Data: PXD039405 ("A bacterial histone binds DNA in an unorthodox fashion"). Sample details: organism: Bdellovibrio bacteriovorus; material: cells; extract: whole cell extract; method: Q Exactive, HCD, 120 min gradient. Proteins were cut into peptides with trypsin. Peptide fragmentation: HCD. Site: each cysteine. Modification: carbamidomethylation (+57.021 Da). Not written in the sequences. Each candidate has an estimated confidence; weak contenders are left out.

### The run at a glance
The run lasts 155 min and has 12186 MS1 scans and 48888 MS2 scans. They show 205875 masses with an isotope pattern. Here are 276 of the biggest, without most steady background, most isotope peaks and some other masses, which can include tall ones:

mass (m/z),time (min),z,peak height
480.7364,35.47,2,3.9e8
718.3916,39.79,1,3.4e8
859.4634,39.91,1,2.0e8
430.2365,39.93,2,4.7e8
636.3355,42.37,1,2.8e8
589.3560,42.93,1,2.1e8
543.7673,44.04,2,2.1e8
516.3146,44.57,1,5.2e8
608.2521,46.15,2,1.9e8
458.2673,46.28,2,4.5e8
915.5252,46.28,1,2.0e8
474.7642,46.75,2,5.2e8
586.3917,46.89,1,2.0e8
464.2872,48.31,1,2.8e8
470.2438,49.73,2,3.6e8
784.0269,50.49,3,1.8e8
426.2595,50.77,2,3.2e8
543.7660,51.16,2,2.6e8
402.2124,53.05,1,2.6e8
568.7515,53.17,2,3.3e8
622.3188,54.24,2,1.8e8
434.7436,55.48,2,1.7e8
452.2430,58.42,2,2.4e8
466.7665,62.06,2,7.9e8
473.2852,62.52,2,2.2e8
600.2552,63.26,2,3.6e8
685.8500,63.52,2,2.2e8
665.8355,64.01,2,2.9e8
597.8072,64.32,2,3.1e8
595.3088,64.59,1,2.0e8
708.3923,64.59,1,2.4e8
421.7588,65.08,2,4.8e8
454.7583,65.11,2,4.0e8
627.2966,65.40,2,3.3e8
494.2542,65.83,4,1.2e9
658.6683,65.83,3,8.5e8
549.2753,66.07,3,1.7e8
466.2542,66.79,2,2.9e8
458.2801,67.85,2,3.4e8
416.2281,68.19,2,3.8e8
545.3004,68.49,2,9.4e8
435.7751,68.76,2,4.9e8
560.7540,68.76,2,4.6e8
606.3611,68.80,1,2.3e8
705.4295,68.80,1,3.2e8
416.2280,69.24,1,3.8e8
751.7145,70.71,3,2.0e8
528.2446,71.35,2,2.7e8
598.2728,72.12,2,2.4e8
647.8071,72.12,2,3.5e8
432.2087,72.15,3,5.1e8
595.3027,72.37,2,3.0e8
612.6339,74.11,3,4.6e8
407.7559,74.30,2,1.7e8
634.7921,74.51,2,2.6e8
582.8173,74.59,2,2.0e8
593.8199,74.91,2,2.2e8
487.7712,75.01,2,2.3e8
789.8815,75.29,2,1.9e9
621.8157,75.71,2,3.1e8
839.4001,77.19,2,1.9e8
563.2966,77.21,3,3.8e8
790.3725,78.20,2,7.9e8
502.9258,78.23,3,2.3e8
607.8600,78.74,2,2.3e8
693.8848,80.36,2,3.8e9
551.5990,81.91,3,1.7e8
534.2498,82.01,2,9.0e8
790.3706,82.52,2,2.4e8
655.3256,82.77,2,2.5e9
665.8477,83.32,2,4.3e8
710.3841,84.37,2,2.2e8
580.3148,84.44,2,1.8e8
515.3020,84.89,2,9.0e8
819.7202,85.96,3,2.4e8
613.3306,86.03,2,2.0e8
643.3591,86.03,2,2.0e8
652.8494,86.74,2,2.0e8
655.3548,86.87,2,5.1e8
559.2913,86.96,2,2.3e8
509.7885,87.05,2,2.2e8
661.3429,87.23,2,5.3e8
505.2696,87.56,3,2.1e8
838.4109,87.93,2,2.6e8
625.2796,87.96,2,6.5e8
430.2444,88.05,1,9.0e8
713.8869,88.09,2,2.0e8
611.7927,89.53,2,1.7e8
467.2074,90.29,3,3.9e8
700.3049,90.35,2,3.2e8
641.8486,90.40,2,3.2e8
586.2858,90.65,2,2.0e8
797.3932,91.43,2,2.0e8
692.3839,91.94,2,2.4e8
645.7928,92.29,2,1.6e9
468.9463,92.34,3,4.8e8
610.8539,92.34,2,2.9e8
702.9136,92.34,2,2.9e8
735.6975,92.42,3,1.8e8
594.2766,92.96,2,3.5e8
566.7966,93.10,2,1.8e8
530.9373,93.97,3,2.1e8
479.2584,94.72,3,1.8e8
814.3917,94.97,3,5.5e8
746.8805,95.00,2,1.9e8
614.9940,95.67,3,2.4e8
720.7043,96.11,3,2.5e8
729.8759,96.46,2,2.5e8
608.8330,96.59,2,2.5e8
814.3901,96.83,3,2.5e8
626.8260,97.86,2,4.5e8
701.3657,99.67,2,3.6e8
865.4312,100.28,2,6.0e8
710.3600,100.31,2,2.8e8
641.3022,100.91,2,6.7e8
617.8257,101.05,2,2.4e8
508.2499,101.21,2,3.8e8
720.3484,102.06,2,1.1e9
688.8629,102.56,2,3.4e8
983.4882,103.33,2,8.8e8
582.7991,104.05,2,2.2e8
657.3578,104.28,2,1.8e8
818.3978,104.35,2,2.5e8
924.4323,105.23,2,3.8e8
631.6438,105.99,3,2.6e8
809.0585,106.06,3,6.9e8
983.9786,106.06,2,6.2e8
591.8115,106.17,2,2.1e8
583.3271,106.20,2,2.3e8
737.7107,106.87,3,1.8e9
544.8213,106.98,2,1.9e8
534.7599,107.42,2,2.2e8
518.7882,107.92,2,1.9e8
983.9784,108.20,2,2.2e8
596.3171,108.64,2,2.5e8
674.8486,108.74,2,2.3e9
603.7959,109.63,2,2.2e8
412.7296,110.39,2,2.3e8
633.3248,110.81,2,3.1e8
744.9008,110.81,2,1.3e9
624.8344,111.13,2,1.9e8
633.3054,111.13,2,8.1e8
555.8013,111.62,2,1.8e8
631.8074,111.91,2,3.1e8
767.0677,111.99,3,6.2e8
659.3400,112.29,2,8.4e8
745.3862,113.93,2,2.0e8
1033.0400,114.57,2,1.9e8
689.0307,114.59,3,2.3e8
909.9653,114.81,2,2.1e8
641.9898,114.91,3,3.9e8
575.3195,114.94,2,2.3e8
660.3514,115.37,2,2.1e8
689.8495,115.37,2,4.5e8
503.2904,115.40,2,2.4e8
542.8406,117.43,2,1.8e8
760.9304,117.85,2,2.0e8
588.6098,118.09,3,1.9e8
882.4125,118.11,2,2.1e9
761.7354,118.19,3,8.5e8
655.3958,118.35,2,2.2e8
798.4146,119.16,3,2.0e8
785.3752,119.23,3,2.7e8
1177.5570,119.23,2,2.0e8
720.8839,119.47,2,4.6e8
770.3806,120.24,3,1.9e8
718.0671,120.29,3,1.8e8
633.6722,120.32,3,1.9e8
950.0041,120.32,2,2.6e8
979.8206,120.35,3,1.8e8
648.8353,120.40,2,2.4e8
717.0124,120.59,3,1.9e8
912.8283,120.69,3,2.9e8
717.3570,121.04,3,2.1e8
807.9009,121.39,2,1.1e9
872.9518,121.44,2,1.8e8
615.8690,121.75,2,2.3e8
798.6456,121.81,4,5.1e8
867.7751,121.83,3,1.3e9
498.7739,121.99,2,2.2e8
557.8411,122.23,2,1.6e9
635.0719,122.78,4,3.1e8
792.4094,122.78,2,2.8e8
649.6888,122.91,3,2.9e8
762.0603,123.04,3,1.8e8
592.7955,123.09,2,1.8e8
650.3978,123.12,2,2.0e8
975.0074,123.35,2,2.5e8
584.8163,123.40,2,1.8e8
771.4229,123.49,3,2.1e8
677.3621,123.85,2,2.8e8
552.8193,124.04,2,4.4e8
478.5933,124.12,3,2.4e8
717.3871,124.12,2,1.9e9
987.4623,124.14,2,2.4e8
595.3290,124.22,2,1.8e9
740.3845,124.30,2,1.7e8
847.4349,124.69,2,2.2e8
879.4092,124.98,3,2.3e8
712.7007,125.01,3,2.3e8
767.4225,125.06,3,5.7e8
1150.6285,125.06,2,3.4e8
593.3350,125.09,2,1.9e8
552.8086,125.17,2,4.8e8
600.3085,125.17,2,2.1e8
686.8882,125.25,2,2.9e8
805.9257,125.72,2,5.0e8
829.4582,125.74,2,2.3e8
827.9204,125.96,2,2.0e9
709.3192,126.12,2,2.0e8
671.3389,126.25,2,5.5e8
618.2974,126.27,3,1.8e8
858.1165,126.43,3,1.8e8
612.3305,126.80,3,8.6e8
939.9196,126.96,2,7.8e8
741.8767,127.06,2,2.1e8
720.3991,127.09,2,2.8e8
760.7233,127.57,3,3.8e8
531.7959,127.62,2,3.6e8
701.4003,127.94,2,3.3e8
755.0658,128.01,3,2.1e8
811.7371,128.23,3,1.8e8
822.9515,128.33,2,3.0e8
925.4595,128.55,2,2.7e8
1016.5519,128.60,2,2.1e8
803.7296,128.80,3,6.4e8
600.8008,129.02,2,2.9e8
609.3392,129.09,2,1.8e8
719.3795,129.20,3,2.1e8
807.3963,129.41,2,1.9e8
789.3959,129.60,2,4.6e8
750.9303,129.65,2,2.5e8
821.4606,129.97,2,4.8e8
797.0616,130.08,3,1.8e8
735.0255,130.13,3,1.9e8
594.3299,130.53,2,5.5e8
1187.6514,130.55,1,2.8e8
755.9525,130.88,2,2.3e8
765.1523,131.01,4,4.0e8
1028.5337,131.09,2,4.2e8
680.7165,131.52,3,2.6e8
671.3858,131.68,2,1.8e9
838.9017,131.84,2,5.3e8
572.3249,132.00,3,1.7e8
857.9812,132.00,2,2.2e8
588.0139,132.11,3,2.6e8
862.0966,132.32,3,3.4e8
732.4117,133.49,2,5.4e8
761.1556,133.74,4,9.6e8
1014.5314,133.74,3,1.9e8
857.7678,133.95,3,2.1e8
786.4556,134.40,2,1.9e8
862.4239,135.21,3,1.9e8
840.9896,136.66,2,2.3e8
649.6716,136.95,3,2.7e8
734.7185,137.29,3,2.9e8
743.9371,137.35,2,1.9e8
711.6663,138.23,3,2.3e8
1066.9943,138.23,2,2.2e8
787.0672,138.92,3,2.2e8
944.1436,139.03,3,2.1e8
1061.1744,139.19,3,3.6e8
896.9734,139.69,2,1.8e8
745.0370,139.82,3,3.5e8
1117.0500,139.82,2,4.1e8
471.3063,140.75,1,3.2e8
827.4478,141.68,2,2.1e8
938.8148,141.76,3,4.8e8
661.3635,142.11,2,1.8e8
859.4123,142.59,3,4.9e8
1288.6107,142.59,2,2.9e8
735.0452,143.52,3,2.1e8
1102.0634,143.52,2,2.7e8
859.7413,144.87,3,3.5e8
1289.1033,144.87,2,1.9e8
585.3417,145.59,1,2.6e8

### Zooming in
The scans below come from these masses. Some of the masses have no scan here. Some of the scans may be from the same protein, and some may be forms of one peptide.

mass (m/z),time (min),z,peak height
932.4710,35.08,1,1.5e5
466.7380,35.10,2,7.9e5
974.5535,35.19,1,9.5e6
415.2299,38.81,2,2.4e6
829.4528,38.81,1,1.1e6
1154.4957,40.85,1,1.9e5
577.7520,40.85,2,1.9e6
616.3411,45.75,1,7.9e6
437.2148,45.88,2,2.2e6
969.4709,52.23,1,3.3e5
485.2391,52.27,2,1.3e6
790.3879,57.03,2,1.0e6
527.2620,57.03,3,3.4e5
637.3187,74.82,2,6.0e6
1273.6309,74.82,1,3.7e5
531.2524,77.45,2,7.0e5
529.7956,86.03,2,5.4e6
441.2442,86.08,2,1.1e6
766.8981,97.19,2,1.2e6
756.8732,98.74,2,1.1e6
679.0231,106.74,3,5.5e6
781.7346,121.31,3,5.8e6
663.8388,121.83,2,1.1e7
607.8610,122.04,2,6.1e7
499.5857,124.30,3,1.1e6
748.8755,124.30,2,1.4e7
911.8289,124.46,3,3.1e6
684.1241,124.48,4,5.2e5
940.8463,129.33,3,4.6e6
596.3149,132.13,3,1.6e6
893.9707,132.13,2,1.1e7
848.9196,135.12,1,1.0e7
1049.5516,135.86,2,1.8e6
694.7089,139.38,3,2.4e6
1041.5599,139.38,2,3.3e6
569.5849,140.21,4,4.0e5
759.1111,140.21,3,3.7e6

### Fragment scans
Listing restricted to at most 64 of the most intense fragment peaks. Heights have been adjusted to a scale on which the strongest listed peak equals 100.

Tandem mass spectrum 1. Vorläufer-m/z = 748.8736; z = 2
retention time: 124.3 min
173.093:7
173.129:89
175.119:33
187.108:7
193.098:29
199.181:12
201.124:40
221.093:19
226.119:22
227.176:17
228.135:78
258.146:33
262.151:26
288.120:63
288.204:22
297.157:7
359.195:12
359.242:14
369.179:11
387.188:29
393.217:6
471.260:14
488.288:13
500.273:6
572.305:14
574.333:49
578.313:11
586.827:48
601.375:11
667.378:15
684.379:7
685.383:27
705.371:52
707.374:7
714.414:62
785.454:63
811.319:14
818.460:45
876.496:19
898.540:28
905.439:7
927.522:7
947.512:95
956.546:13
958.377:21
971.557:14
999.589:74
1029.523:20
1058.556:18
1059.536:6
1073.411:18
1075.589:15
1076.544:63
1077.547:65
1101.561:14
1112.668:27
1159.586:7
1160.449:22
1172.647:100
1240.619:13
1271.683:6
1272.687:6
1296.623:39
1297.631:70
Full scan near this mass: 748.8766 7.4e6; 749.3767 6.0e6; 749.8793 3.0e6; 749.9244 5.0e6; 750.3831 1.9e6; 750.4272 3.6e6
Assignments: 173.129 -> a2; 1077.547 -> y9 13C; 1076.544 -> y9; 705.371 -> y6; 574.333 -> y5; 818.460 -> y7; 201.124 -> b2; 1296.623 -> y11; 175.119 -> y1; 258.146 -> b3; 288.204 -> y2; 359.242 -> y3
Proposed peptides: {"SLGYEELMSQALR": 0.99}
Source protein: Uncharacterized protein (Bd3119, Q6MIN4)

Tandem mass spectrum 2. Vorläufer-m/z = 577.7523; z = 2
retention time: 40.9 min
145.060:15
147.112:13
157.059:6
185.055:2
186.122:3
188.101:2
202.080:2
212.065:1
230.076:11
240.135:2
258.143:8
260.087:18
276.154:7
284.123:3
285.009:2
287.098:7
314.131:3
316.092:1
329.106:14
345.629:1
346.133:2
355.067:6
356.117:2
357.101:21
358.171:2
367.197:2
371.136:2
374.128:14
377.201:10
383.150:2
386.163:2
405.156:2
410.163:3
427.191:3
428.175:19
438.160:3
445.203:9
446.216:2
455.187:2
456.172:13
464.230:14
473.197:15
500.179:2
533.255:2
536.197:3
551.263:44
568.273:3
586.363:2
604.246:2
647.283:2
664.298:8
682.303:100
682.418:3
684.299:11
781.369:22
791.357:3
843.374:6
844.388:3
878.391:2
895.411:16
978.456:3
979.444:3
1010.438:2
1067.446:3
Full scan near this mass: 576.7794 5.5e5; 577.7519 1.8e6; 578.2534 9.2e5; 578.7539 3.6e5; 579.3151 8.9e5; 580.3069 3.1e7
Assignments: 682.303 -> y6; 551.263 -> y5; 781.369 -> y7; 357.101 -> b4-NH3; 260.087 -> b3; 895.411 -> y8; 145.060 -> b2; 473.197 -> b5; 464.230 -> y4; 374.128 -> b4; 456.172 -> b5-NH3; 147.112 -> y1; 230.076 -> DN internal; 377.201 -> y3; 445.203 -> a5; 258.143 -> y2-H2O; 664.298 -> y6-H2O; 276.154 -> y2; 287.098 -> GDN internal; 878.391 -> y8-NH3; 533.255 -> y5-H2O; 1010.438 -> y9; 346.133 -> a4; 455.187 -> b5-H2O; 356.117 -> b4-H2O; 405.156 -> SSTE internal; 386.163 -> GDNV internal; 202.080 -> DN-CO internal
Proposed peptides: {"SGDNVMSSTEK": 0.99}
Source protein: Uncharacterized protein (Bd3119, Q6MIN4)

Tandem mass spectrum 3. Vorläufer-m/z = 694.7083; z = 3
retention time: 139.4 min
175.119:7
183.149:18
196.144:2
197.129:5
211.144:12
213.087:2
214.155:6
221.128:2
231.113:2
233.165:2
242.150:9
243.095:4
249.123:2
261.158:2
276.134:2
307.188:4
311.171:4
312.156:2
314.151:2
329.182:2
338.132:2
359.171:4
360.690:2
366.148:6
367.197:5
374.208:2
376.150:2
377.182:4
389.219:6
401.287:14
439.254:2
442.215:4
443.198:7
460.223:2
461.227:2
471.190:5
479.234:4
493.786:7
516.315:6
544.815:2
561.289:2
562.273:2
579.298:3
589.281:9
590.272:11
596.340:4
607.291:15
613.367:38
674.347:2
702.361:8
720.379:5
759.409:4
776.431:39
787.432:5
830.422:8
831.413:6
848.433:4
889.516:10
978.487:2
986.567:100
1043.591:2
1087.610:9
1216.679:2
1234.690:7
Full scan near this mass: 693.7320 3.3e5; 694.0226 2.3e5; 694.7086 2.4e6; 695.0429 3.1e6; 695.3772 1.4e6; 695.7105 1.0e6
Assignments: 986.567 -> y8; 776.431 -> y6; 613.367 -> y5; 183.149 -> PI-CO internal; 607.291 -> b5; 401.287 -> y3; 211.144 -> PI internal; 889.516 -> y7; 589.281 -> b5-H2O; 242.150 -> b2; 1087.610 -> y9; 830.422 -> b7-H2O; 702.361 -> b6-H2O; 443.198 -> b4-NH3; 175.119 -> y1; 1234.690 -> y10; 493.786 -> y8++; 831.413 -> b7-NH3; 389.219 -> FIQ internal; 214.155 -> a2; 366.148 -> SMF internal; 516.315 -> y4; 720.379 -> b6; 848.433 -> b7; 359.171 -> QFT-H2O internal; 311.171 -> b3-H2O; 307.188 -> y5++; 479.234 -> LSMF internal; 377.182 -> QFT internal; 442.215 -> b4-H2O; 759.409 -> y6-NH3; 596.340 -> y5-NH3; 579.298 -> a5; 231.113 -> FT-H2O internal; 221.128 -> FT-CO internal; 249.123 -> FT internal; 213.087 -> PD internal; 276.134 -> QF internal; 1216.679 -> y10-H2O; 312.156 -> b3-NH3; 261.158 -> FI internal; 460.223 -> b4; 374.208 -> PIY internal; 376.150 -> YPD internal; 439.254 -> PDII internal; 329.182 -> b3; 233.165 -> FI-CO internal
Proposed peptides: {"QLSMFIQFTPIYPDIIR": 0.99}
Source protein: Uncharacterized protein (Bd3776, Q6MGY9)

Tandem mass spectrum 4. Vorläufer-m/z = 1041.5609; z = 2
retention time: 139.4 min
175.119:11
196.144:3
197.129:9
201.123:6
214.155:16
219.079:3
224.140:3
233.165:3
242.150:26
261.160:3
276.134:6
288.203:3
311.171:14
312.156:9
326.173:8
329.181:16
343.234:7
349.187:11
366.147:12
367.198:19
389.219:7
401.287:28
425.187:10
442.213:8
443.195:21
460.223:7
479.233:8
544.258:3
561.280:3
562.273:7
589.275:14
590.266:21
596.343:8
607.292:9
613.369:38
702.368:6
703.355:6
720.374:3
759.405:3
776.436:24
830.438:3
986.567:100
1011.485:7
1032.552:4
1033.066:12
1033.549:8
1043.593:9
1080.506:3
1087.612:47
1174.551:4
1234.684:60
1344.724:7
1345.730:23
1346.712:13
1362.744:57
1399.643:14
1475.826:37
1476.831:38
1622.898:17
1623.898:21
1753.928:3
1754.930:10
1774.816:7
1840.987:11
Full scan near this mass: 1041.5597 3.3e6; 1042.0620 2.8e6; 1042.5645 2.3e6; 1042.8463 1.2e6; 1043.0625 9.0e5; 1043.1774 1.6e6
Same neutral mass as scan 3, at another charge and at about the same time. Recurring here: that scan's b6, y1, y3, y5, y6, y8, y9 and y10.
Assignments: 986.567 -> y8; 1234.684 -> y10; 1362.744 -> y11; 1087.612 -> y9; 613.369 -> y5; 1476.831 -> y12 13C; 1475.826 -> y12; 401.287 -> y3; 242.150 -> b2; 776.436 -> y6; 1345.730 -> y11-NH3; 590.266 -> b5-NH3; 443.195 -> b4-NH3; 1623.898 -> y13 13C; 1622.898 -> y13; 329.181 -> b3; 214.155 -> a2; 311.171 -> b3-H2O; 589.275 -> b5-H2O; 366.147 -> SMF internal; 175.119 -> y1; 607.292 -> b5; 312.156 -> b3-NH3; 596.343 -> y5-NH3; 442.213 -> b4-H2O; 326.173 -> PDI internal; 479.233 -> LSMF internal; 460.223 -> b4; 1344.724 -> y11-H2O; 389.219 -> FIQ internal; 702.368 -> b6-H2O; 703.355 -> b6-NH3; 276.134 -> QF internal; 201.123 -> LS internal; 1032.552 -> p-H2O++; 233.165 -> FI-CO internal; 1753.928 -> y14; 261.160 -> FI internal; 720.374 -> b6; 224.140 -> b2-H2O; 219.079 -> SM internal; 759.405 -> y6-NH3; 288.203 -> y2
Proposed peptides: {"QLSMFIQFTPIYPDIIR": 0.99}
Source protein: Uncharacterized protein (Bd3776, Q6MGY9)

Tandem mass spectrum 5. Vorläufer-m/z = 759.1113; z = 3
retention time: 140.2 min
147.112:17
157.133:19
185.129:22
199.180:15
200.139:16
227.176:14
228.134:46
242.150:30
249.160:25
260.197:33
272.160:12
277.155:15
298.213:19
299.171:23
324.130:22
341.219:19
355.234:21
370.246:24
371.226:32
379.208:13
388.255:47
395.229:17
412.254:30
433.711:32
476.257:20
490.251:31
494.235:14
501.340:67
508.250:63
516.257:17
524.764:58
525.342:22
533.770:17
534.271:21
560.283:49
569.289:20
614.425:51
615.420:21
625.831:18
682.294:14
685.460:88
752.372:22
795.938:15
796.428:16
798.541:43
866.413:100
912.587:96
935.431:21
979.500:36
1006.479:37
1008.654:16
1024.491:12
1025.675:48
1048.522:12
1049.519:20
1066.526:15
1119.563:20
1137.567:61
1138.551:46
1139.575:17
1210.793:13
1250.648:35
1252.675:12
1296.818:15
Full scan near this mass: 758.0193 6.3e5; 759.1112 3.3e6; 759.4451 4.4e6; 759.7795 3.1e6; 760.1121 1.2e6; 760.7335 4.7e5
Assignments: 866.413 -> b8; 912.587 -> y8; 685.460 -> y6; 501.340 -> y4; 508.250 -> b5; 1137.567 -> b11; 524.764 -> b10-H2O++; 614.425 -> y5; 560.283 -> b11-H2O++; 1025.675 -> y9; 388.255 -> y3; 228.134 -> NI internal; 798.541 -> y7; 979.500 -> b9; 1250.648 -> b12; 260.197 -> y2; 433.711 -> b8++; 371.226 -> y3-NH3; 490.251 -> b9++; 412.254 -> ALLN internal; 242.150 -> b3; 370.246 -> y3-H2O; 299.171 -> NLA internal; 752.372 -> b7; 324.130 -> GHE internal; 185.129 -> b2; 534.271 -> b10++ 13C; 355.234 -> IIQ internal; 569.289 -> b11++; 1119.563 -> b11-H2O; 341.219 -> LLN internal; 298.213 -> ALL internal; 157.133 -> a2; 625.831 -> b12++; 147.112 -> y1; 533.770 -> b10++; 200.139 -> NI-CO internal; 1008.654 -> y9-NH3; 199.180 -> LL-CO internal; 795.938 -> b15++; 1296.818 -> y12; 1066.526 -> b10; 227.176 -> LL internal; 379.208 -> b4; 1048.522 -> b10-H2O; 272.160 -> ISA internal
Proposed peptides: {"AIGHEPFNISALLNLAIIQLK": 0.99}
Source protein: Uncharacterized protein (Bd3119, Q6MIN4)

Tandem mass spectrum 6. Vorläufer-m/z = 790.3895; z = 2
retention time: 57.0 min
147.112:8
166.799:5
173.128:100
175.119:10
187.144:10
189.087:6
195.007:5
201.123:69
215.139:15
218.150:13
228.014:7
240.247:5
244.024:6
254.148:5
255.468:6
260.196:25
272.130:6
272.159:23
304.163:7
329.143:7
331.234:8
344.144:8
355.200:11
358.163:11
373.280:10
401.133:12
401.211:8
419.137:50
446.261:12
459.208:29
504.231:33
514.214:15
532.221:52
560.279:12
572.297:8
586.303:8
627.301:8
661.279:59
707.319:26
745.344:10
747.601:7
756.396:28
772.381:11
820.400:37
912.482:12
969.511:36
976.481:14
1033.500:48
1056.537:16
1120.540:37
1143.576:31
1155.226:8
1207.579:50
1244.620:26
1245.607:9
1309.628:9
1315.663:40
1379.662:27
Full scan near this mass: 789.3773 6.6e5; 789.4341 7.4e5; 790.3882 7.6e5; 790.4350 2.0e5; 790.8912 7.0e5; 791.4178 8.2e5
Assignments: 173.128 -> a2; 201.123 -> b2; 1207.579 -> y11; 1033.500 -> y9; 1315.663 -> y13-CH4SO; 820.400 -> y6; 1120.540 -> y10; 969.511 -> y9-CH4SO; 1143.576 -> y11-CH4SO; 756.396 -> y6-CH4SO; 1379.662 -> y13; 707.319 -> y5; 1244.620 -> y12-CH4SO; 272.159 -> b3; 1056.537 -> y10-CH4SO; 976.481 -> y8; 560.279 -> y4; 355.200 -> b4-H2O; 175.119 -> y1; 304.163 -> y2; 189.087 -> TS internal; 254.148 -> b3-H2O
Proposed peptides: {"TVATSSGGVLM[Oxidation]QQER": 0.99}
Source protein: Uncharacterized protein (Bd3776, Q6MGY9)

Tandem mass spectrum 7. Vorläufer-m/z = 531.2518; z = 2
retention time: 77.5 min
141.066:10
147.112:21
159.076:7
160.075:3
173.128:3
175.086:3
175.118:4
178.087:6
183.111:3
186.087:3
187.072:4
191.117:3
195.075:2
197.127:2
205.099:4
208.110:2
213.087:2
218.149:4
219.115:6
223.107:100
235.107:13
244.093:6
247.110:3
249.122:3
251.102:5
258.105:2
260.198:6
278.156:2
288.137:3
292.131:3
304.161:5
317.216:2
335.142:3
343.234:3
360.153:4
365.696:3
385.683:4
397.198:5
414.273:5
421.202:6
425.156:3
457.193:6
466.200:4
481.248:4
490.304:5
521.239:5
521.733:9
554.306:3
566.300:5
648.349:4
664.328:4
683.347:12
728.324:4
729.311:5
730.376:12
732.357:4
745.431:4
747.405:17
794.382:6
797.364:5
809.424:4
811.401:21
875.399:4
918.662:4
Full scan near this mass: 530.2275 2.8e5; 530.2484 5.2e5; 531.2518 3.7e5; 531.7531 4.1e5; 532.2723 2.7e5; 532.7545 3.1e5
Assignments: 223.107 -> a2; 811.401 -> y6; 147.112 -> y1; 747.405 -> y6-CH4SO; 683.347 -> y5; 794.382 -> y6-NH3; 260.198 -> y2; 397.198 -> y6-H2O++; 251.102 -> b2; 490.304 -> y4-CH4SO; 554.306 -> y4; 292.131 -> YQ internal; 343.234 -> y3-CH4SO
Proposed peptides: {"SYQEFM[Oxidation]LK": 0.99}
Source protein: Lipoprotein (Bd1037, Q6MP30)

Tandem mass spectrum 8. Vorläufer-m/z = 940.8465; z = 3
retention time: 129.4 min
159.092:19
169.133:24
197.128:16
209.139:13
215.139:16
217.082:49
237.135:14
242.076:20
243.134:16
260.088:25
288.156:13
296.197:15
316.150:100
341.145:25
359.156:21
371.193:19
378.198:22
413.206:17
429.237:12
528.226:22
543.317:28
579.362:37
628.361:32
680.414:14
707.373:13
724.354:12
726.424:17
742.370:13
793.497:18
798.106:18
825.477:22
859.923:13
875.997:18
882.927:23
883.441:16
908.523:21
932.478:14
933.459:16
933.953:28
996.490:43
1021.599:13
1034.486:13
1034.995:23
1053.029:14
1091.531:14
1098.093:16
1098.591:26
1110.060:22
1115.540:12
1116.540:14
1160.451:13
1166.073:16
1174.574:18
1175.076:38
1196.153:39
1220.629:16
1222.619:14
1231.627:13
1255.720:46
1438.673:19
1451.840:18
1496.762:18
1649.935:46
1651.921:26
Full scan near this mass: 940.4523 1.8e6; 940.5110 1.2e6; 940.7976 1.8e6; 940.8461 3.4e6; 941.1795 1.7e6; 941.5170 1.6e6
Assignments: 316.150 -> b3; 217.082 -> b2; 1649.935 -> y15; 1255.720 -> y11; 1196.153 -> y22++; 579.362 -> y5; 628.361 -> y11++; 1098.591 -> y20++ 13C; 825.477 -> y15++; 908.523 -> y8; 793.497 -> y7; 875.997 -> y16++; 1451.840 -> y13; 726.424 -> y13++; 413.206 -> PVTD internal; 1098.093 -> y20++; 680.414 -> y6; 288.156 -> a3; 1021.599 -> y9; 429.237 -> b4
Proposed peptides: {"TDVLPVTDDLTPTPVPHLDLTPPPIR selected as M+1": 0.99}
Source protein: Uncharacterized protein (Bd3119, Q6MIN4)

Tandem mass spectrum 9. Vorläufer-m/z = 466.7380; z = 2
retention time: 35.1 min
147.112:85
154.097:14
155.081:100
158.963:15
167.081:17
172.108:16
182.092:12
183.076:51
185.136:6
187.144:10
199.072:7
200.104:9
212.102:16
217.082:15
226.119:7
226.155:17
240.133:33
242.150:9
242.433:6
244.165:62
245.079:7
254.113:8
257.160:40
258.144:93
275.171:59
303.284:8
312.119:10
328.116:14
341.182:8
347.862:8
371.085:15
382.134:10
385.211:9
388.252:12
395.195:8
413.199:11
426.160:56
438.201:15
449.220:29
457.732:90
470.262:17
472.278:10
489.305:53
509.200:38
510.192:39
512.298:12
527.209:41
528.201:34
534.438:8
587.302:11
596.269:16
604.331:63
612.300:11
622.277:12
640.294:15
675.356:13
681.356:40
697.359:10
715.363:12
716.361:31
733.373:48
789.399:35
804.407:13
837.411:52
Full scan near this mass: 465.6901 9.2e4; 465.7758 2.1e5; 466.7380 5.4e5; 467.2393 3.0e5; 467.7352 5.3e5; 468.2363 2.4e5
Assignments: 258.144 -> y2-NH3; 457.732 -> p-H2O++; 147.112 -> y1; 604.331 -> y5; 275.171 -> y2; 426.160 -> b4-H2O; 489.305 -> y4; 183.076 -> b2-NH3; 733.373 -> y6; 527.209 -> b5-H2O; 257.160 -> y2-H2O; 528.201 -> b5-NH3; 172.108 -> a2; 640.294 -> b6-H2O; 217.082 -> DT internal; 804.407 -> y7; 715.363 -> y6-H2O; 388.252 -> y3; 182.092 -> b2-H2O; 587.302 -> y5-NH3; 472.278 -> y4-NH3; 312.119 -> b3-NH3; 242.150 -> LQ internal; 200.104 -> b2; 199.072 -> DT-H2O internal
Proposed peptides: {"QAEDTLQK": 0.99}
Source protein: Uncharacterized protein (Bd3119, Q6MIN4)

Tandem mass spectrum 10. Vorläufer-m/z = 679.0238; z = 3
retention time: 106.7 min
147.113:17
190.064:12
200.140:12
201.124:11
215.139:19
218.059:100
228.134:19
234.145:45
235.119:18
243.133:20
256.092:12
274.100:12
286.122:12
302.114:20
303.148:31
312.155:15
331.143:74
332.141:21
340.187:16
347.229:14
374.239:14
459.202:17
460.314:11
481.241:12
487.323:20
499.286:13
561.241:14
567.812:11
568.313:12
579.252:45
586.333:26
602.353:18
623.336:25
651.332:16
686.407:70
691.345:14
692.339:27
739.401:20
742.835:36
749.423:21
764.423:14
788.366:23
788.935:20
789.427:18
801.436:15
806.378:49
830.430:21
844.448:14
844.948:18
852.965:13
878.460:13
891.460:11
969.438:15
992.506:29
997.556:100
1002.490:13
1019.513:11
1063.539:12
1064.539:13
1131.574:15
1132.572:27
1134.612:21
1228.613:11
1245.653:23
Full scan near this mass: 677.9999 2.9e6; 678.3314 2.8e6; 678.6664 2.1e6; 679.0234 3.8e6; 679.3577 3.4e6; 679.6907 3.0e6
Assignments: 218.059 -> b2; 997.556 -> y9; 331.143 -> b3; 686.407 -> y6; 234.145 -> y2; 303.148 -> a3; 788.366 -> b7; 1134.612 -> y10; 788.935 -> y14++; 739.401 -> y13++; 243.133 -> EL internal; 215.139 -> EL-CO internal; 228.134 -> QV internal; 844.948 -> y15-NH3++ 13C; 459.202 -> b4; 147.113 -> y1; 651.332 -> PVDPEL internal; 340.187 -> PEL internal; 801.436 -> y7; 312.155 -> PVD internal; 347.229 -> y3; 844.448 -> y15-NH3++; 499.286 -> y9++; 852.965 -> y15++; 568.313 -> y10++ 13C; 190.064 -> a2; 200.140 -> QV-CO internal; 481.241 -> TELH internal; 567.812 -> y10++; 460.314 -> y4; 201.124 -> VT internal
Proposed peptides: {"CGIQVTELHPVDPELISK": 0.99}
Source protein: Uncharacterized protein (Bd3776, Q6MGY9)
Likely co-fragmented peptide: HPDTQLNYANEFDLNIK (3+), giving 235.119 -> b2; 374.239 -> y3; 487.323 -> y4; 579.252 -> b5; 602.353 -> y5; 692.339 -> b6; 749.423 -> y6; 806.378 -> b7; 878.460 -> y7; 969.438 -> b8; 992.506 -> y8; 1063.539 -> y9

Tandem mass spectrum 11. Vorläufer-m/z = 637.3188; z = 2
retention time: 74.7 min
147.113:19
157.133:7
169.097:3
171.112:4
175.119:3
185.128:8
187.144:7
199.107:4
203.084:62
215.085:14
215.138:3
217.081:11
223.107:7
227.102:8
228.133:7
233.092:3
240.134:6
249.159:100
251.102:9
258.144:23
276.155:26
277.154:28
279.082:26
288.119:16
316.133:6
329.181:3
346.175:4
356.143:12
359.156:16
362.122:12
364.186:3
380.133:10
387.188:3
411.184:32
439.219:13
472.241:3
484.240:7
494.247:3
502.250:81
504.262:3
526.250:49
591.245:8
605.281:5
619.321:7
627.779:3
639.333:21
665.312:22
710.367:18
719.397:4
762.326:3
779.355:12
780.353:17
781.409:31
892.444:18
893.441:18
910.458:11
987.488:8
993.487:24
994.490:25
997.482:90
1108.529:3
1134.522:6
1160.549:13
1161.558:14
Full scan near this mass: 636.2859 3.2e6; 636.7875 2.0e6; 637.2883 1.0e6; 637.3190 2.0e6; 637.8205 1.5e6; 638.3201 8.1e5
Assignments: 249.159 -> a2; 997.482 -> y9; 526.250 -> y4; 781.409 -> y7; 277.154 -> b2; 276.155 -> y2; 258.144 -> y2-H2O; 639.333 -> y5; 147.113 -> y1; 893.441 -> y8-H2O 13C; 710.367 -> y6; 892.444 -> y8-H2O; 359.156 -> SEAA internal; 288.119 -> SEA internal; 1161.558 -> y10 13C; 439.219 -> y3; 1160.549 -> y10; 217.081 -> SE internal; 910.458 -> y8; 251.102 -> YS internal; 185.128 -> AI internal; 223.107 -> YS-CO internal; 157.133 -> AI-CO internal; 346.175 -> b3-H2O; 364.186 -> b3; 233.092 -> YS-H2O internal
Proposed peptides: {"LYSEAAISYEK": 0.99}
Source protein: Uncharacterized protein (Bd3776, Q6MGY9)

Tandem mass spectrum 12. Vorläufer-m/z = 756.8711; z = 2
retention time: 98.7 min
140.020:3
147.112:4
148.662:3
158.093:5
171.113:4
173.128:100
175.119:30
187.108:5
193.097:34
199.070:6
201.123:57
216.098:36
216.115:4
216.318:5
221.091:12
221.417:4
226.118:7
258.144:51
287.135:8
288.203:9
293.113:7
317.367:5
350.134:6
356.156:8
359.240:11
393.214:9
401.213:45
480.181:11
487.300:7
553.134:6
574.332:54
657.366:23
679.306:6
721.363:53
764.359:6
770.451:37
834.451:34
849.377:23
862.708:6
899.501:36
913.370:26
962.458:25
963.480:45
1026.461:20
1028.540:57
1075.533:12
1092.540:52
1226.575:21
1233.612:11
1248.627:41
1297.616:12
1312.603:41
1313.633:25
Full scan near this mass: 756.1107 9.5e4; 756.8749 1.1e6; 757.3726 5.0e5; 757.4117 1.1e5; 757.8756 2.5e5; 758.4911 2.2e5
Against scan 1, the neutral mass is about 15.99 Da heavier. The peaks in common include that scan's b2, b3, y1, y2, y3 and y5. Moved by the same mass: scan 1's y6 to 721.363, y7 to 834.451, y9 to 1092.540, y11 to 1312.603.
Assignments: 173.128 -> a2; 1028.540 -> y9-CH4SO; 201.123 -> b2; 574.332 -> y5; 721.363 -> y6; 1092.540 -> y9; 258.144 -> b3; 963.480 -> y8; 1248.627 -> y11-CH4SO; 1312.603 -> y11; 770.451 -> y7-CH4SO; 216.098 -> SQ internal; 834.451 -> y7; 193.097 -> GY-CO internal; 175.119 -> y1; 657.366 -> y6-CH4SO; 1026.461 -> b9; 221.091 -> GY internal; 359.240 -> y3; 288.203 -> y2; 287.135 -> SQA internal; 487.300 -> y4; 293.113 -> YE internal; 679.306 -> b6; 350.134 -> GYE internal; 158.093 -> y1-NH3; 171.113 -> LG internal
Proposed peptides: {"SLGYEELM[Oxidation]SQALR": 0.99}
Source protein: Uncharacterized protein (Bd3119, Q6MIN4)

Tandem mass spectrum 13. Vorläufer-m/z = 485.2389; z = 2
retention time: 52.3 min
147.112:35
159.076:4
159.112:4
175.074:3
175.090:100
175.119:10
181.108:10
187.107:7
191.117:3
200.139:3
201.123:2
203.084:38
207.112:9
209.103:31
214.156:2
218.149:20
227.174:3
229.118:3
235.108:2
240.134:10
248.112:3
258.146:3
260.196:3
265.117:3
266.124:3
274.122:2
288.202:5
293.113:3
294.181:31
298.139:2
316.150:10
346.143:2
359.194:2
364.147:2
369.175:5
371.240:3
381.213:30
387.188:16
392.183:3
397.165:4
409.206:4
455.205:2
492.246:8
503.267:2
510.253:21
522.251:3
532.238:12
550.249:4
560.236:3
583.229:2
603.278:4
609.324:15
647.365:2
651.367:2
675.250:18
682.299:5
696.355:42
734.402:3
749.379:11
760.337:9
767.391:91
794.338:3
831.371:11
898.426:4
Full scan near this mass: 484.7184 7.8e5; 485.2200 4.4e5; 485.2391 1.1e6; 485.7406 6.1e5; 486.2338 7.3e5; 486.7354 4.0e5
Assignments: 175.090 -> a2; 767.391 -> y7; 696.355 -> y6; 203.084 -> b2; 147.112 -> y1; 381.213 -> y3; 510.253 -> y4; 218.149 -> y2; 387.188 -> ASVE internal; 609.324 -> y5; 749.379 -> y7-H2O; 240.134 -> ASV-H2O internal; 316.150 -> SVE internal; 207.112 -> YA-CO internal; 492.246 -> y4-H2O; 187.107 -> SV internal; 898.426 -> y8; 159.112 -> SV-CO internal; 159.076 -> AS internal; 229.118 -> VE internal; 293.113 -> EY internal; 265.117 -> EY-CO internal; 200.139 -> y2-H2O; 392.183 -> VEY internal; 258.146 -> ASV internal; 274.122 -> b3; 235.108 -> YA internal; 364.147 -> EYA internal; 201.123 -> y2-NH3; 298.139 -> SVE-H2O internal
Proposed peptides: {"AMASVEYAK": 0.99}
Source protein: Uncharacterized protein (Bd3119, Q6MIN4)
Likely co-fragmented peptide: HAGMYDFK (2+), giving 209.103 -> b2; 266.124 -> b3; 294.181 -> y2; 397.165 -> b4; 409.206 -> y3; 675.250 -> b6; 831.371 -> y7

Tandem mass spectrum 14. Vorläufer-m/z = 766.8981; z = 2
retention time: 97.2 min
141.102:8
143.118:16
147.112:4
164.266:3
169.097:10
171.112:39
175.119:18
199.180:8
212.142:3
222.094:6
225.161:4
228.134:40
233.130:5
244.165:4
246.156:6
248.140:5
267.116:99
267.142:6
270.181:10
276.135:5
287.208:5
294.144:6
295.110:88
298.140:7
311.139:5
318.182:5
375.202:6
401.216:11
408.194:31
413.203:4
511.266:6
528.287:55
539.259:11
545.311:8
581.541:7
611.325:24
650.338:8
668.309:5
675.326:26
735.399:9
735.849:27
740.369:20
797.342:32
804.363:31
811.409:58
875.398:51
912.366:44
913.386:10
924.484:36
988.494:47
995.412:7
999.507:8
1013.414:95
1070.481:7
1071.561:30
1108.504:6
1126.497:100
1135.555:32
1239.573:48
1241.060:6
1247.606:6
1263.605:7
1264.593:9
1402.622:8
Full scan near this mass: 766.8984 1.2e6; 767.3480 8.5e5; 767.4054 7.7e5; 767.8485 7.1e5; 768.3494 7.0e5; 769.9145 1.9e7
Assignments: 811.409 -> y8-CH4SO; 528.287 -> y5; 875.398 -> y8; 988.494 -> y9; 171.112 -> b2; 924.484 -> y9-CH4SO; 1135.555 -> y10; 804.363 -> y7; 1071.561 -> y10-CH4SO; 675.326 -> y6; 611.325 -> y6-CH4SO; 740.369 -> y7-CH4SO; 175.119 -> y1; 143.118 -> a2; 270.181 -> b3; 545.311 -> b5; 1263.605 -> y11; 511.266 -> y5-NH3; 246.156 -> y2; 375.202 -> VQF internal
Proposed peptides: {"AVVQFLAEM[Oxidation]PGQAR": 0.99}
Source protein: Uncharacterized protein (Bd3119, Q6MIN4)
Likely co-fragmented peptide: MYILTDEENSYR (2+), giving 295.110 -> b2; 408.194 -> b3; 539.259 -> y4; 797.342 -> y6; 912.366 -> y7; 1013.414 -> y8; 1126.497 -> y9

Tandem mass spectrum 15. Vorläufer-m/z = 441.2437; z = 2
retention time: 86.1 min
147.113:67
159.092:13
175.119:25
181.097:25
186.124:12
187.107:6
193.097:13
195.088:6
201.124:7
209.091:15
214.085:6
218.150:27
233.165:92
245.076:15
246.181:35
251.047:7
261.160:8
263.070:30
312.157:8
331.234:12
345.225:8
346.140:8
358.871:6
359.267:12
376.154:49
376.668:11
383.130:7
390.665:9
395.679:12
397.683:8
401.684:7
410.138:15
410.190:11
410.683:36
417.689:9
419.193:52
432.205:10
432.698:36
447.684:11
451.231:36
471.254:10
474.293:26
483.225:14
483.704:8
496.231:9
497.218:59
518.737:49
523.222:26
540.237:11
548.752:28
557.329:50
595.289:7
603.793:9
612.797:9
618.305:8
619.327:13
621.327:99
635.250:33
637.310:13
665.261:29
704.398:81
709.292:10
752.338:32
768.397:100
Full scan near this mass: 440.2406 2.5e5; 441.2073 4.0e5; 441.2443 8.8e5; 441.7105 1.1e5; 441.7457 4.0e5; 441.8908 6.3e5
Assignments: 768.397 -> y6; 621.327 -> y5; 233.165 -> a2; 704.398 -> y6-CH4SO; 147.113 -> y1; 557.329 -> y5-CH4SO; 376.154 -> M[Oxidation]DI internal; 246.181 -> y2; 474.293 -> y4; 523.222 -> b4; 410.138 -> FM[Oxidation]D internal; 359.267 -> y3; 261.160 -> b2
Proposed peptides: {"LFM[Oxidation]DIVK": 0.99}
Source protein: Uncharacterized protein (Bd3119, Q6MIN4)

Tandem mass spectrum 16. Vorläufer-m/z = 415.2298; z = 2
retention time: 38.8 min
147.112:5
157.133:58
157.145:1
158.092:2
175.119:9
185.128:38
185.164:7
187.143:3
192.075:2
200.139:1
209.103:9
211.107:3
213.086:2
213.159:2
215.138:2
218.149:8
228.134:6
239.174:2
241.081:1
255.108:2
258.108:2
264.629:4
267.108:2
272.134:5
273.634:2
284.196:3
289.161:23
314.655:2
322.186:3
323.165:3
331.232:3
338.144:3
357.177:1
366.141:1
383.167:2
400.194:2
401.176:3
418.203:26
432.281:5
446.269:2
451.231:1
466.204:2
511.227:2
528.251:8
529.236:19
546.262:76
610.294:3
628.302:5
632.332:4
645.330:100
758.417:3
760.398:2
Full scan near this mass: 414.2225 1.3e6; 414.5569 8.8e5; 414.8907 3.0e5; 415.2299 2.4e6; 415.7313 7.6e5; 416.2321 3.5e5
Assignments: 645.330 -> y5; 546.262 -> y4; 157.133 -> a2; 185.128 -> b2; 418.203 -> y3; 289.161 -> y2; 529.236 -> y4-NH3; 175.119 -> y1; 528.251 -> y4-H2O; 185.164 -> LV-CO internal; 228.134 -> VQ internal; 628.302 -> y5-NH3; 272.134 -> y2-NH3; 264.629 -> y4-H2O++; 401.176 -> y3-NH3; 323.165 -> y5++; 758.417 -> y6; 284.196 -> b3; 400.194 -> y3-H2O; 258.108 -> QE internal; 213.159 -> LV internal; 273.634 -> y4++; 158.092 -> y1-NH3; 314.655 -> y5-NH3++; 200.139 -> VQ-CO internal; 357.177 -> VQE internal
Proposed peptides: {"ALVQENR": 0.99}
Source protein: Uncharacterized protein (Bd3119, Q6MIN4)

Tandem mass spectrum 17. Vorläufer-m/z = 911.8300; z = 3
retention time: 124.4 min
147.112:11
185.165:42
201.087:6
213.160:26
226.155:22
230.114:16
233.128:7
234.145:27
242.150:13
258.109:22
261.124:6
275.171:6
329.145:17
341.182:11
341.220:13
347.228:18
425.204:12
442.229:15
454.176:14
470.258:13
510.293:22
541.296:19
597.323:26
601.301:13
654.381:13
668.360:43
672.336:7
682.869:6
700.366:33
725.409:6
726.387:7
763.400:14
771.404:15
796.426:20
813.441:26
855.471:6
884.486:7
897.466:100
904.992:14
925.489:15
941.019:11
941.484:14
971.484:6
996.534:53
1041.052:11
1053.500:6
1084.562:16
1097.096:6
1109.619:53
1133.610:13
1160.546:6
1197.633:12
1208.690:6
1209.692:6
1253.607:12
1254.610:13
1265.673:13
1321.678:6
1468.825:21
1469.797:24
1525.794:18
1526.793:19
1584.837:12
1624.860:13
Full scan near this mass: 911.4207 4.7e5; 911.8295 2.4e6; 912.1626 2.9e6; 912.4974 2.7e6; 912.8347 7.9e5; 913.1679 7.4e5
Assignments: 897.466 -> y8; 996.534 -> y9; 1109.619 -> y10; 668.360 -> y6; 185.165 -> a2; 700.366 -> PKDPYV internal; 234.145 -> y2; 597.323 -> y5; 213.160 -> b2; 510.293 -> y4; 258.109 -> QE internal; 226.155 -> PK internal; 796.426 -> y7; 541.296 -> b5; 1526.793 -> b14 13C; 1525.794 -> b14; 347.228 -> y3; 329.145 -> QEA internal; 230.114 -> TQ internal; 925.489 -> b9; 442.229 -> LQEA internal; 904.992 -> y16++; 763.400 -> b14++; 242.150 -> LQ internal; 1265.673 -> b12; 601.301 -> PKDPY internal; 654.381 -> b6; 1133.610 -> b11-NH3; 341.220 -> b3; 470.258 -> b4; 1624.860 -> b15; 147.112 -> y1; 341.182 -> PKD internal; 726.387 -> y13-NH3++; 233.128 -> PY-CO internal; 1209.692 -> y11 13C; 261.124 -> PY internal; 1097.096 -> y20++; 201.087 -> EA internal; 1208.690 -> y11
Proposed peptides: {"VLQEALAEAPKDPYVLVTQASYLSK": 0.99}
Source protein: Uncharacterized protein (Bd3119, Q6MIN4)

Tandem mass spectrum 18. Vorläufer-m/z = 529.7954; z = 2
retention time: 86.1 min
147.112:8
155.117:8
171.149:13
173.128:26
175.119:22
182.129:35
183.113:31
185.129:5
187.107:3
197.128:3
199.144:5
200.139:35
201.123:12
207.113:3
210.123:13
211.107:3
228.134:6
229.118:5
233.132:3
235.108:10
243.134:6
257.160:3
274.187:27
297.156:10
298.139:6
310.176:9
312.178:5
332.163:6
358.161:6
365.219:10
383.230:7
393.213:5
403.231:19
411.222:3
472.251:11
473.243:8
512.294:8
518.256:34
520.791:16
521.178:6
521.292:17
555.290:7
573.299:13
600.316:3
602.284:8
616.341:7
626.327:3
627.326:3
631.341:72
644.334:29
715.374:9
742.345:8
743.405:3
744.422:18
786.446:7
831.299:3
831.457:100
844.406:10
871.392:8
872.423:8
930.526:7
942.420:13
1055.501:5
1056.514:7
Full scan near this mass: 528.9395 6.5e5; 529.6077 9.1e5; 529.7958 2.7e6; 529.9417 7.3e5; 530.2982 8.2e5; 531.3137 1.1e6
Assignments: 831.457 -> y7; 631.341 -> y5; 200.139 -> a2; 518.256 -> y4; 183.113 -> SI-H2O internal; 274.187 -> y2; 173.128 -> SI-CO internal; 175.119 -> y1; 403.231 -> y3; 744.422 -> y6; 521.292 -> p-H2O++ 13C; 520.791 -> p-H2O++; 210.123 -> b2-H2O; 201.123 -> SI internal; 297.156 -> b3-H2O; 930.526 -> y8; 228.134 -> b2; 358.161 -> IDE internal; 298.139 -> b3-NH3; 229.118 -> ID internal; 211.107 -> b2-NH3; 187.107 -> VS internal; 257.160 -> y2-NH3; 411.222 -> b4-NH3
Proposed peptides: {"QVSIIDEVR": 0.99}
Source protein: Uncharacterized protein (Bd3119, Q6MIN4)
Likely co-fragmented peptide: SRIDTAVELEYYK (3+), giving 147.112 -> y1; 310.176 -> y2; 472.251 -> b4; 473.243 -> y3; 573.299 -> b5; 602.284 -> y4; 644.334 -> b6; 743.405 -> b7; 844.406 -> y6

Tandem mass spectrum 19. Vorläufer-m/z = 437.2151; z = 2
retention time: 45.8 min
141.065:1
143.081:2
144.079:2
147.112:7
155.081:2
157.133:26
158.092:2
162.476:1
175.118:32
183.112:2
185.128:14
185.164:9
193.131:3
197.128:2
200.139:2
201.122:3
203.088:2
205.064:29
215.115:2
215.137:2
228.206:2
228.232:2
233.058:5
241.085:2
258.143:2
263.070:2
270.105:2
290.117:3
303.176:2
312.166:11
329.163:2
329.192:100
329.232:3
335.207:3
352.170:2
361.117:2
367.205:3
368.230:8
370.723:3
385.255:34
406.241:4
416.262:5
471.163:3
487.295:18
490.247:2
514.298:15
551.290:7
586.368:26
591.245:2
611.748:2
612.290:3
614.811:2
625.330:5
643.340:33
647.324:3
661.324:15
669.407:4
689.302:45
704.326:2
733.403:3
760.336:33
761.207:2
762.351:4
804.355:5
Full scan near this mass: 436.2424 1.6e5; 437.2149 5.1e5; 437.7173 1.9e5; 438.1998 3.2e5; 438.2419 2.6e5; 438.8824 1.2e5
Assignments: 329.192 -> y3; 689.302 -> y7; 760.336 -> y8; 175.118 -> y1; 157.133 -> a2; 185.128 -> b2; 312.166 -> y3-NH3; 361.117 -> GGMD internal; 270.105 -> DPG internal; 215.115 -> y2-NH3; 158.092 -> y1-NH3; 155.081 -> PG internal
Proposed peptides: {"IAGGMDPGR": 0.90}
Source protein: Lipoprotein (Bd1037, Q6MP30)

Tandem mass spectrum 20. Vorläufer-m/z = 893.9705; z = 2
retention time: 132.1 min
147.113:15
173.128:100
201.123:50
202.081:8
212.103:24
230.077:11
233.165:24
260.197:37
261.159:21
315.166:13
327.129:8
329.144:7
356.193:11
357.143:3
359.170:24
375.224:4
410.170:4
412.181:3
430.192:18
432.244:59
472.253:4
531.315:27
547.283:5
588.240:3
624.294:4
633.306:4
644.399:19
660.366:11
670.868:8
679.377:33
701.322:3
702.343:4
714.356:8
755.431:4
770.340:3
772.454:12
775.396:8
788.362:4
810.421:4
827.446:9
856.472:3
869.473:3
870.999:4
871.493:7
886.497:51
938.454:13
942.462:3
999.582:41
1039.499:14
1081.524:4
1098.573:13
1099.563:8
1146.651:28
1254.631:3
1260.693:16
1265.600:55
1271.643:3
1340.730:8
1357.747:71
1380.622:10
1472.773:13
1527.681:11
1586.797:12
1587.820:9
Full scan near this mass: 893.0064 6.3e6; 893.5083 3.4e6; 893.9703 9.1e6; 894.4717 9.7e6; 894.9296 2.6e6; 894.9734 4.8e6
Assignments: 173.128 -> a2; 1357.747 -> y12; 432.244 -> y4; 886.497 -> y8; 201.123 -> b2; 999.582 -> y9; 260.197 -> y2; 679.377 -> y12++; 1146.651 -> y10; 531.315 -> y5; 212.103 -> PN internal; 359.170 -> PNF internal; 644.399 -> y6; 430.192 -> b4; 1260.693 -> y11; 147.113 -> y1; 1472.773 -> y13; 315.166 -> b3; 772.454 -> y7; 230.077 -> ND internal; 356.193 -> LNQ internal; 202.081 -> ND-CO internal; 714.356 -> PNFLNQ internal; 1340.730 -> y12-NH3; 670.868 -> y12-NH3++; 327.129 -> NDP internal; 329.144 -> VND internal; 472.253 -> PNFL internal; 375.224 -> y3; 788.362 -> b7; 755.431 -> y7-NH3; 869.473 -> y8-NH3; 412.181 -> b4-H2O; 770.340 -> b7-H2O
Proposed peptides: {"TVNDPNFLNQLVGDIK": 0.99}
Source protein: Uncharacterized protein (Bd3119, Q6MIN4)
Likely co-fragmented peptide: LFFDPETYDLSEVGR (2+), giving 261.159 -> b2; 547.283 -> y5; 660.366 -> y6; 775.396 -> y7; 938.454 -> y8; 1039.499 -> y9; 1265.600 -> y11; 1380.622 -> y12

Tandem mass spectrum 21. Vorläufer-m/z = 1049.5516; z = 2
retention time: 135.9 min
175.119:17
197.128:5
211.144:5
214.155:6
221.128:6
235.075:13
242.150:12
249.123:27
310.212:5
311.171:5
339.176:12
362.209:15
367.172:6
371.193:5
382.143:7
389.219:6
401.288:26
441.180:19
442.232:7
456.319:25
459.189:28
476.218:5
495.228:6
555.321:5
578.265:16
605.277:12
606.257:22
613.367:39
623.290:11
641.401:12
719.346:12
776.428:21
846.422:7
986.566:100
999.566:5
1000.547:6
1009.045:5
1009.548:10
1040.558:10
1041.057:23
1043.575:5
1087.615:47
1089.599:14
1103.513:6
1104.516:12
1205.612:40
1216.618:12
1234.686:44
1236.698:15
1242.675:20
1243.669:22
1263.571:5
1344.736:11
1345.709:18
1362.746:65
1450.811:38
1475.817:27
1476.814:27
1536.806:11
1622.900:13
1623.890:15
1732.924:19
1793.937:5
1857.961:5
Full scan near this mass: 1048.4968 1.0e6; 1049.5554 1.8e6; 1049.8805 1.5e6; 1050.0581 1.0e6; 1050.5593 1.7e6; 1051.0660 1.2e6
Relative to scan 4, this peptide measures about 15.98 Da heavier. The peaks in common include scan 4's y5, y6, y8, y9, y10, y11, y12 and y13.
Assignments: 986.566 -> y8; 1362.746 -> y11; 1087.615 -> y9; 1234.686 -> y10; 613.367 -> y5; 459.189 -> b4-NH3; 249.123 -> FT internal; 1476.814 -> y12 13C; 1475.817 -> y12; 401.288 -> y3; 1041.057 -> p-H2O++ 13C; 606.257 -> b5-NH3; 776.428 -> y6; 1345.709 -> y11-NH3; 175.119 -> y1; 1623.890 -> y13 13C; 1622.900 -> y13; 235.075 -> SM[Oxidation] internal; 242.150 -> b2; 719.346 -> b6-NH3; 605.277 -> b5-H2O; 623.290 -> b5; 1344.736 -> y11-H2O; 1040.558 -> p-H2O++; 382.143 -> SM[Oxidation]F internal; 846.422 -> b7-H2O; 221.128 -> FT-CO internal; 389.219 -> FIQ internal; 214.155 -> a2; 495.228 -> LSM[Oxidation]F internal; 211.144 -> PI internal; 476.218 -> b4; 311.171 -> b3-H2O
Proposed peptides: {"QLSM[Oxidation]FIQFTPIYPDIIR": 0.99}
Source protein: Uncharacterized protein (Bd3776, Q6MGY9)

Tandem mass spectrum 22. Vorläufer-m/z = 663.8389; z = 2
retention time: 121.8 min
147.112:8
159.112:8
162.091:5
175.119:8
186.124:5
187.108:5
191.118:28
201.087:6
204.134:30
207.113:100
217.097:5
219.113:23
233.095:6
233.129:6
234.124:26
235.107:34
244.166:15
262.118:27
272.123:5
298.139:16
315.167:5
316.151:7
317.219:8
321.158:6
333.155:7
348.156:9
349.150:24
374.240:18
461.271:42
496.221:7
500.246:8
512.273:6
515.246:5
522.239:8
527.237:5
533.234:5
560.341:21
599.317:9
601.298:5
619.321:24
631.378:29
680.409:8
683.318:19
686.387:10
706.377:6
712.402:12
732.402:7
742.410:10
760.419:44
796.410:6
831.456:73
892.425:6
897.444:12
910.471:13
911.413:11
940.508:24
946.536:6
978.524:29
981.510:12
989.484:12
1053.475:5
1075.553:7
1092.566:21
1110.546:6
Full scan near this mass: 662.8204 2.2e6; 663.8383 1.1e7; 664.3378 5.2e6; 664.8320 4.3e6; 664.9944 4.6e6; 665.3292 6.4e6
Assignments: 207.113 -> a2; 831.456 -> y9; 760.419 -> y8; 461.271 -> y5; 235.107 -> b2; 204.134 -> y2; 631.378 -> y7; 978.524 -> y10; 191.118 -> FA-CO internal; 262.118 -> FN internal; 234.124 -> FN-CO internal; 349.150 -> b3; 219.113 -> FA internal; 1092.566 -> y11; 560.341 -> y6; 374.240 -> y4; 742.410 -> y8-H2O; 348.156 -> FAE internal; 317.219 -> y3; 147.112 -> y1; 333.155 -> NFA internal; 496.221 -> b4; 321.158 -> a3; 201.087 -> AE internal; 187.108 -> y2-NH3; 217.097 -> b2-H2O; 186.124 -> y2-H2O; 272.123 -> AEA internal; 315.167 -> AVSG internal
Proposed peptides: {"SFNFAEAVSGIGK": 0.99}
Source protein: Lipoprotein (Bd1037, Q6MP30)

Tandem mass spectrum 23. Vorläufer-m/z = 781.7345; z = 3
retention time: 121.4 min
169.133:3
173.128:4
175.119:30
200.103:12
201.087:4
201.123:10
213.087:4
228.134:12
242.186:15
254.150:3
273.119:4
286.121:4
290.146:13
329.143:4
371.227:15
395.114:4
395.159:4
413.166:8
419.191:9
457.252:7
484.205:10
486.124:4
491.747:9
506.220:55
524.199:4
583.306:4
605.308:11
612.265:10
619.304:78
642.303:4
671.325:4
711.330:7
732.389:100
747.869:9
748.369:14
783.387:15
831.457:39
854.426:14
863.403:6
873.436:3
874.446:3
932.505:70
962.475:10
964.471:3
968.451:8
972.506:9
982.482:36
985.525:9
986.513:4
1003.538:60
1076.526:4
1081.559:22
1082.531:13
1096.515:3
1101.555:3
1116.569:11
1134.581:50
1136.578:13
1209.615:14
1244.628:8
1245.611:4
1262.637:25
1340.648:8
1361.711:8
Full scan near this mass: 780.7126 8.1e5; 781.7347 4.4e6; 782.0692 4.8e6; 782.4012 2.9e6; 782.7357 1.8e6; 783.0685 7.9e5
Assignments: 732.389 -> y6; 619.304 -> y5; 932.505 -> y8; 1003.538 -> y9; 506.220 -> y4; 1134.581 -> y10; 831.457 -> y7; 982.482 -> b9; 175.119 -> y1; 1262.637 -> y11; 1081.559 -> b10; 371.227 -> b3; 783.387 -> b7; 242.186 -> b2; 748.369 -> b14-H2O++ 13C; 854.426 -> b8; 1209.615 -> b11; 290.146 -> y2; 228.134 -> QV internal; 200.103 -> AQ internal; 605.308 -> b11++; 1116.569 -> y10-H2O; 484.205 -> PDAEA internal; 612.265 -> PDAEAQ internal; 201.123 -> TV internal; 419.191 -> y3; 985.525 -> y9-H2O; 491.747 -> b9++; 747.869 -> b14-H2O++; 1361.711 -> y12; 413.166 -> EPDA internal; 1244.628 -> y11-H2O; 1340.648 -> b12; 583.306 -> b5; 329.143 -> EAQ internal; 1245.611 -> y11-NH3; 1076.526 -> b20-NH3++; 986.513 -> y9-NH3; 173.128 -> TV-CO internal; 273.119 -> y2-NH3; 213.087 -> PD internal; 201.087 -> AE internal; 964.471 -> b9-H2O
Proposed peptides: {"LKEPDAEAQVQMATVLISEDR": 0.99}
Source protein: Uncharacterized protein (Bd3119, Q6MIN4)

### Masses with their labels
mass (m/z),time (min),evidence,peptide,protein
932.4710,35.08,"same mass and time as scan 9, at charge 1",QAEDTLQK,Uncharacterized protein (Q6MIN4)
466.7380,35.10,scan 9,QAEDTLQK,Uncharacterized protein (Q6MIN4)
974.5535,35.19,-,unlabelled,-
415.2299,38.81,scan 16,ALVQENR,Uncharacterized protein (Q6MIN4)
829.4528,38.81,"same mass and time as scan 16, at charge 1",ALVQENR,Uncharacterized protein (Q6MIN4)
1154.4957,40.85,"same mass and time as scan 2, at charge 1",SGDNVMSSTEK,Uncharacterized protein (Q6MIN4)
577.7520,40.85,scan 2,SGDNVMSSTEK,Uncharacterized protein (Q6MIN4)
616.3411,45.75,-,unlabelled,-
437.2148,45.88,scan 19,IAGGMDPGR,Lipoprotein (Q6MP30)
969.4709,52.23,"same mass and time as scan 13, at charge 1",AMASVEYAK,Uncharacterized protein (Q6MIN4)
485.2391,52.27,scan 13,AMASVEYAK,Uncharacterized protein (Q6MIN4)
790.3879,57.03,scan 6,TVATSSGGVLM[Oxidation]QQER,Uncharacterized protein (Q6MGY9)
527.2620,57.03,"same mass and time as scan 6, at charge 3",TVATSSGGVLM[Oxidation]QQER,Uncharacterized protein (Q6MGY9)
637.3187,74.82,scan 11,LYSEAAISYEK,Uncharacterized protein (Q6MGY9)
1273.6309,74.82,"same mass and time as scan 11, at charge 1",LYSEAAISYEK,Uncharacterized protein (Q6MGY9)
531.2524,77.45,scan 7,SYQEFM[Oxidation]LK,Lipoprotein (Q6MP30)
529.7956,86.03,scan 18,QVSIIDEVR,Uncharacterized protein (Q6MIN4)
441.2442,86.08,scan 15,LFM[Oxidation]DIVK,Uncharacterized protein (Q6MIN4)
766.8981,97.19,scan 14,AVVQFLAEM[Oxidation]PGQAR,Uncharacterized protein (Q6MIN4)
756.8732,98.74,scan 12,SLGYEELM[Oxidation]SQALR,Uncharacterized protein (Q6MIN4)
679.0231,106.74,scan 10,CGIQVTELHPVDPELISK,Uncharacterized protein (Q6MGY9)
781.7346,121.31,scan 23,LKEPDAEAQVQMATVLISEDR,Uncharacterized protein (Q6MIN4)
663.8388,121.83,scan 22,SFNFAEAVSGIGK,Lipoprotein (Q6MP30)
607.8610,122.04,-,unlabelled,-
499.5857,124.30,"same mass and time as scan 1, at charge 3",SLGYEELMSQALR,Uncharacterized protein (Q6MIN4)
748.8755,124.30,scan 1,SLGYEELMSQALR,Uncharacterized protein (Q6MIN4)
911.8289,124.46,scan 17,VLQEALAEAPKDPYVLVTQASYLSK,Uncharacterized protein (Q6MIN4)
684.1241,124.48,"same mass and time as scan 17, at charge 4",VLQEALAEAPKDPYVLVTQASYLSK,Uncharacterized protein (Q6MIN4)
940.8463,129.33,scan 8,TDVLPVTDDLTPTPVPHLDLTPPPIR selected as M+1,Uncharacterized protein (Q6MIN4)
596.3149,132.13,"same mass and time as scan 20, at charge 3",TVNDPNFLNQLVGDIK,Uncharacterized protein (Q6MIN4)
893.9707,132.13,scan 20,TVNDPNFLNQLVGDIK,Uncharacterized protein (Q6MIN4)
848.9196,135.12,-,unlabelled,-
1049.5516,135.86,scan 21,QLSM[Oxidation]FIQFTPIYPDIIR,Uncharacterized protein (Q6MGY9)
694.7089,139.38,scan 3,QLSMFIQFTPIYPDIIR,Uncharacterized protein (Q6MGY9)
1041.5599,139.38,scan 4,QLSMFIQFTPIYPDIIR,Uncharacterized protein (Q6MGY9)
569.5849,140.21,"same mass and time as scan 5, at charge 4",AIGHEPFNISALLNLAIIQLK,Uncharacterized protein (Q6MIN4)
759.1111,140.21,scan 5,AIGHEPFNISALLNLAIIQLK,Uncharacterized protein (Q6MIN4)

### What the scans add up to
- Scans 1, 2, 5, 8, 9, 12, 13, 14, 15, 16, 17, 18, 20 and 23: 13 peptides of Uncharacterized protein (Bd3119, Q6MIN4). These scans cover residues 2-12, 39-47, 61-67, 93-118, 190-202, 222-242, 254-260, 284-312, 341-365, 398-411 and 466-490 of its 590 residues.
- Scans 3, 4, 6, 10, 11 and 21: 4 peptides of Uncharacterized protein (Bd3776, Q6MGY9). These scans cover residues 7-24, 48-62, 90-100 and 161-177 of its 279 residues.
- Scans 7, 19 and 22: 3 peptides of Lipoprotein (Bd1037, Q6MP30). These scans cover residues 59-66, 103-111 and 114-126 of its 156 residues.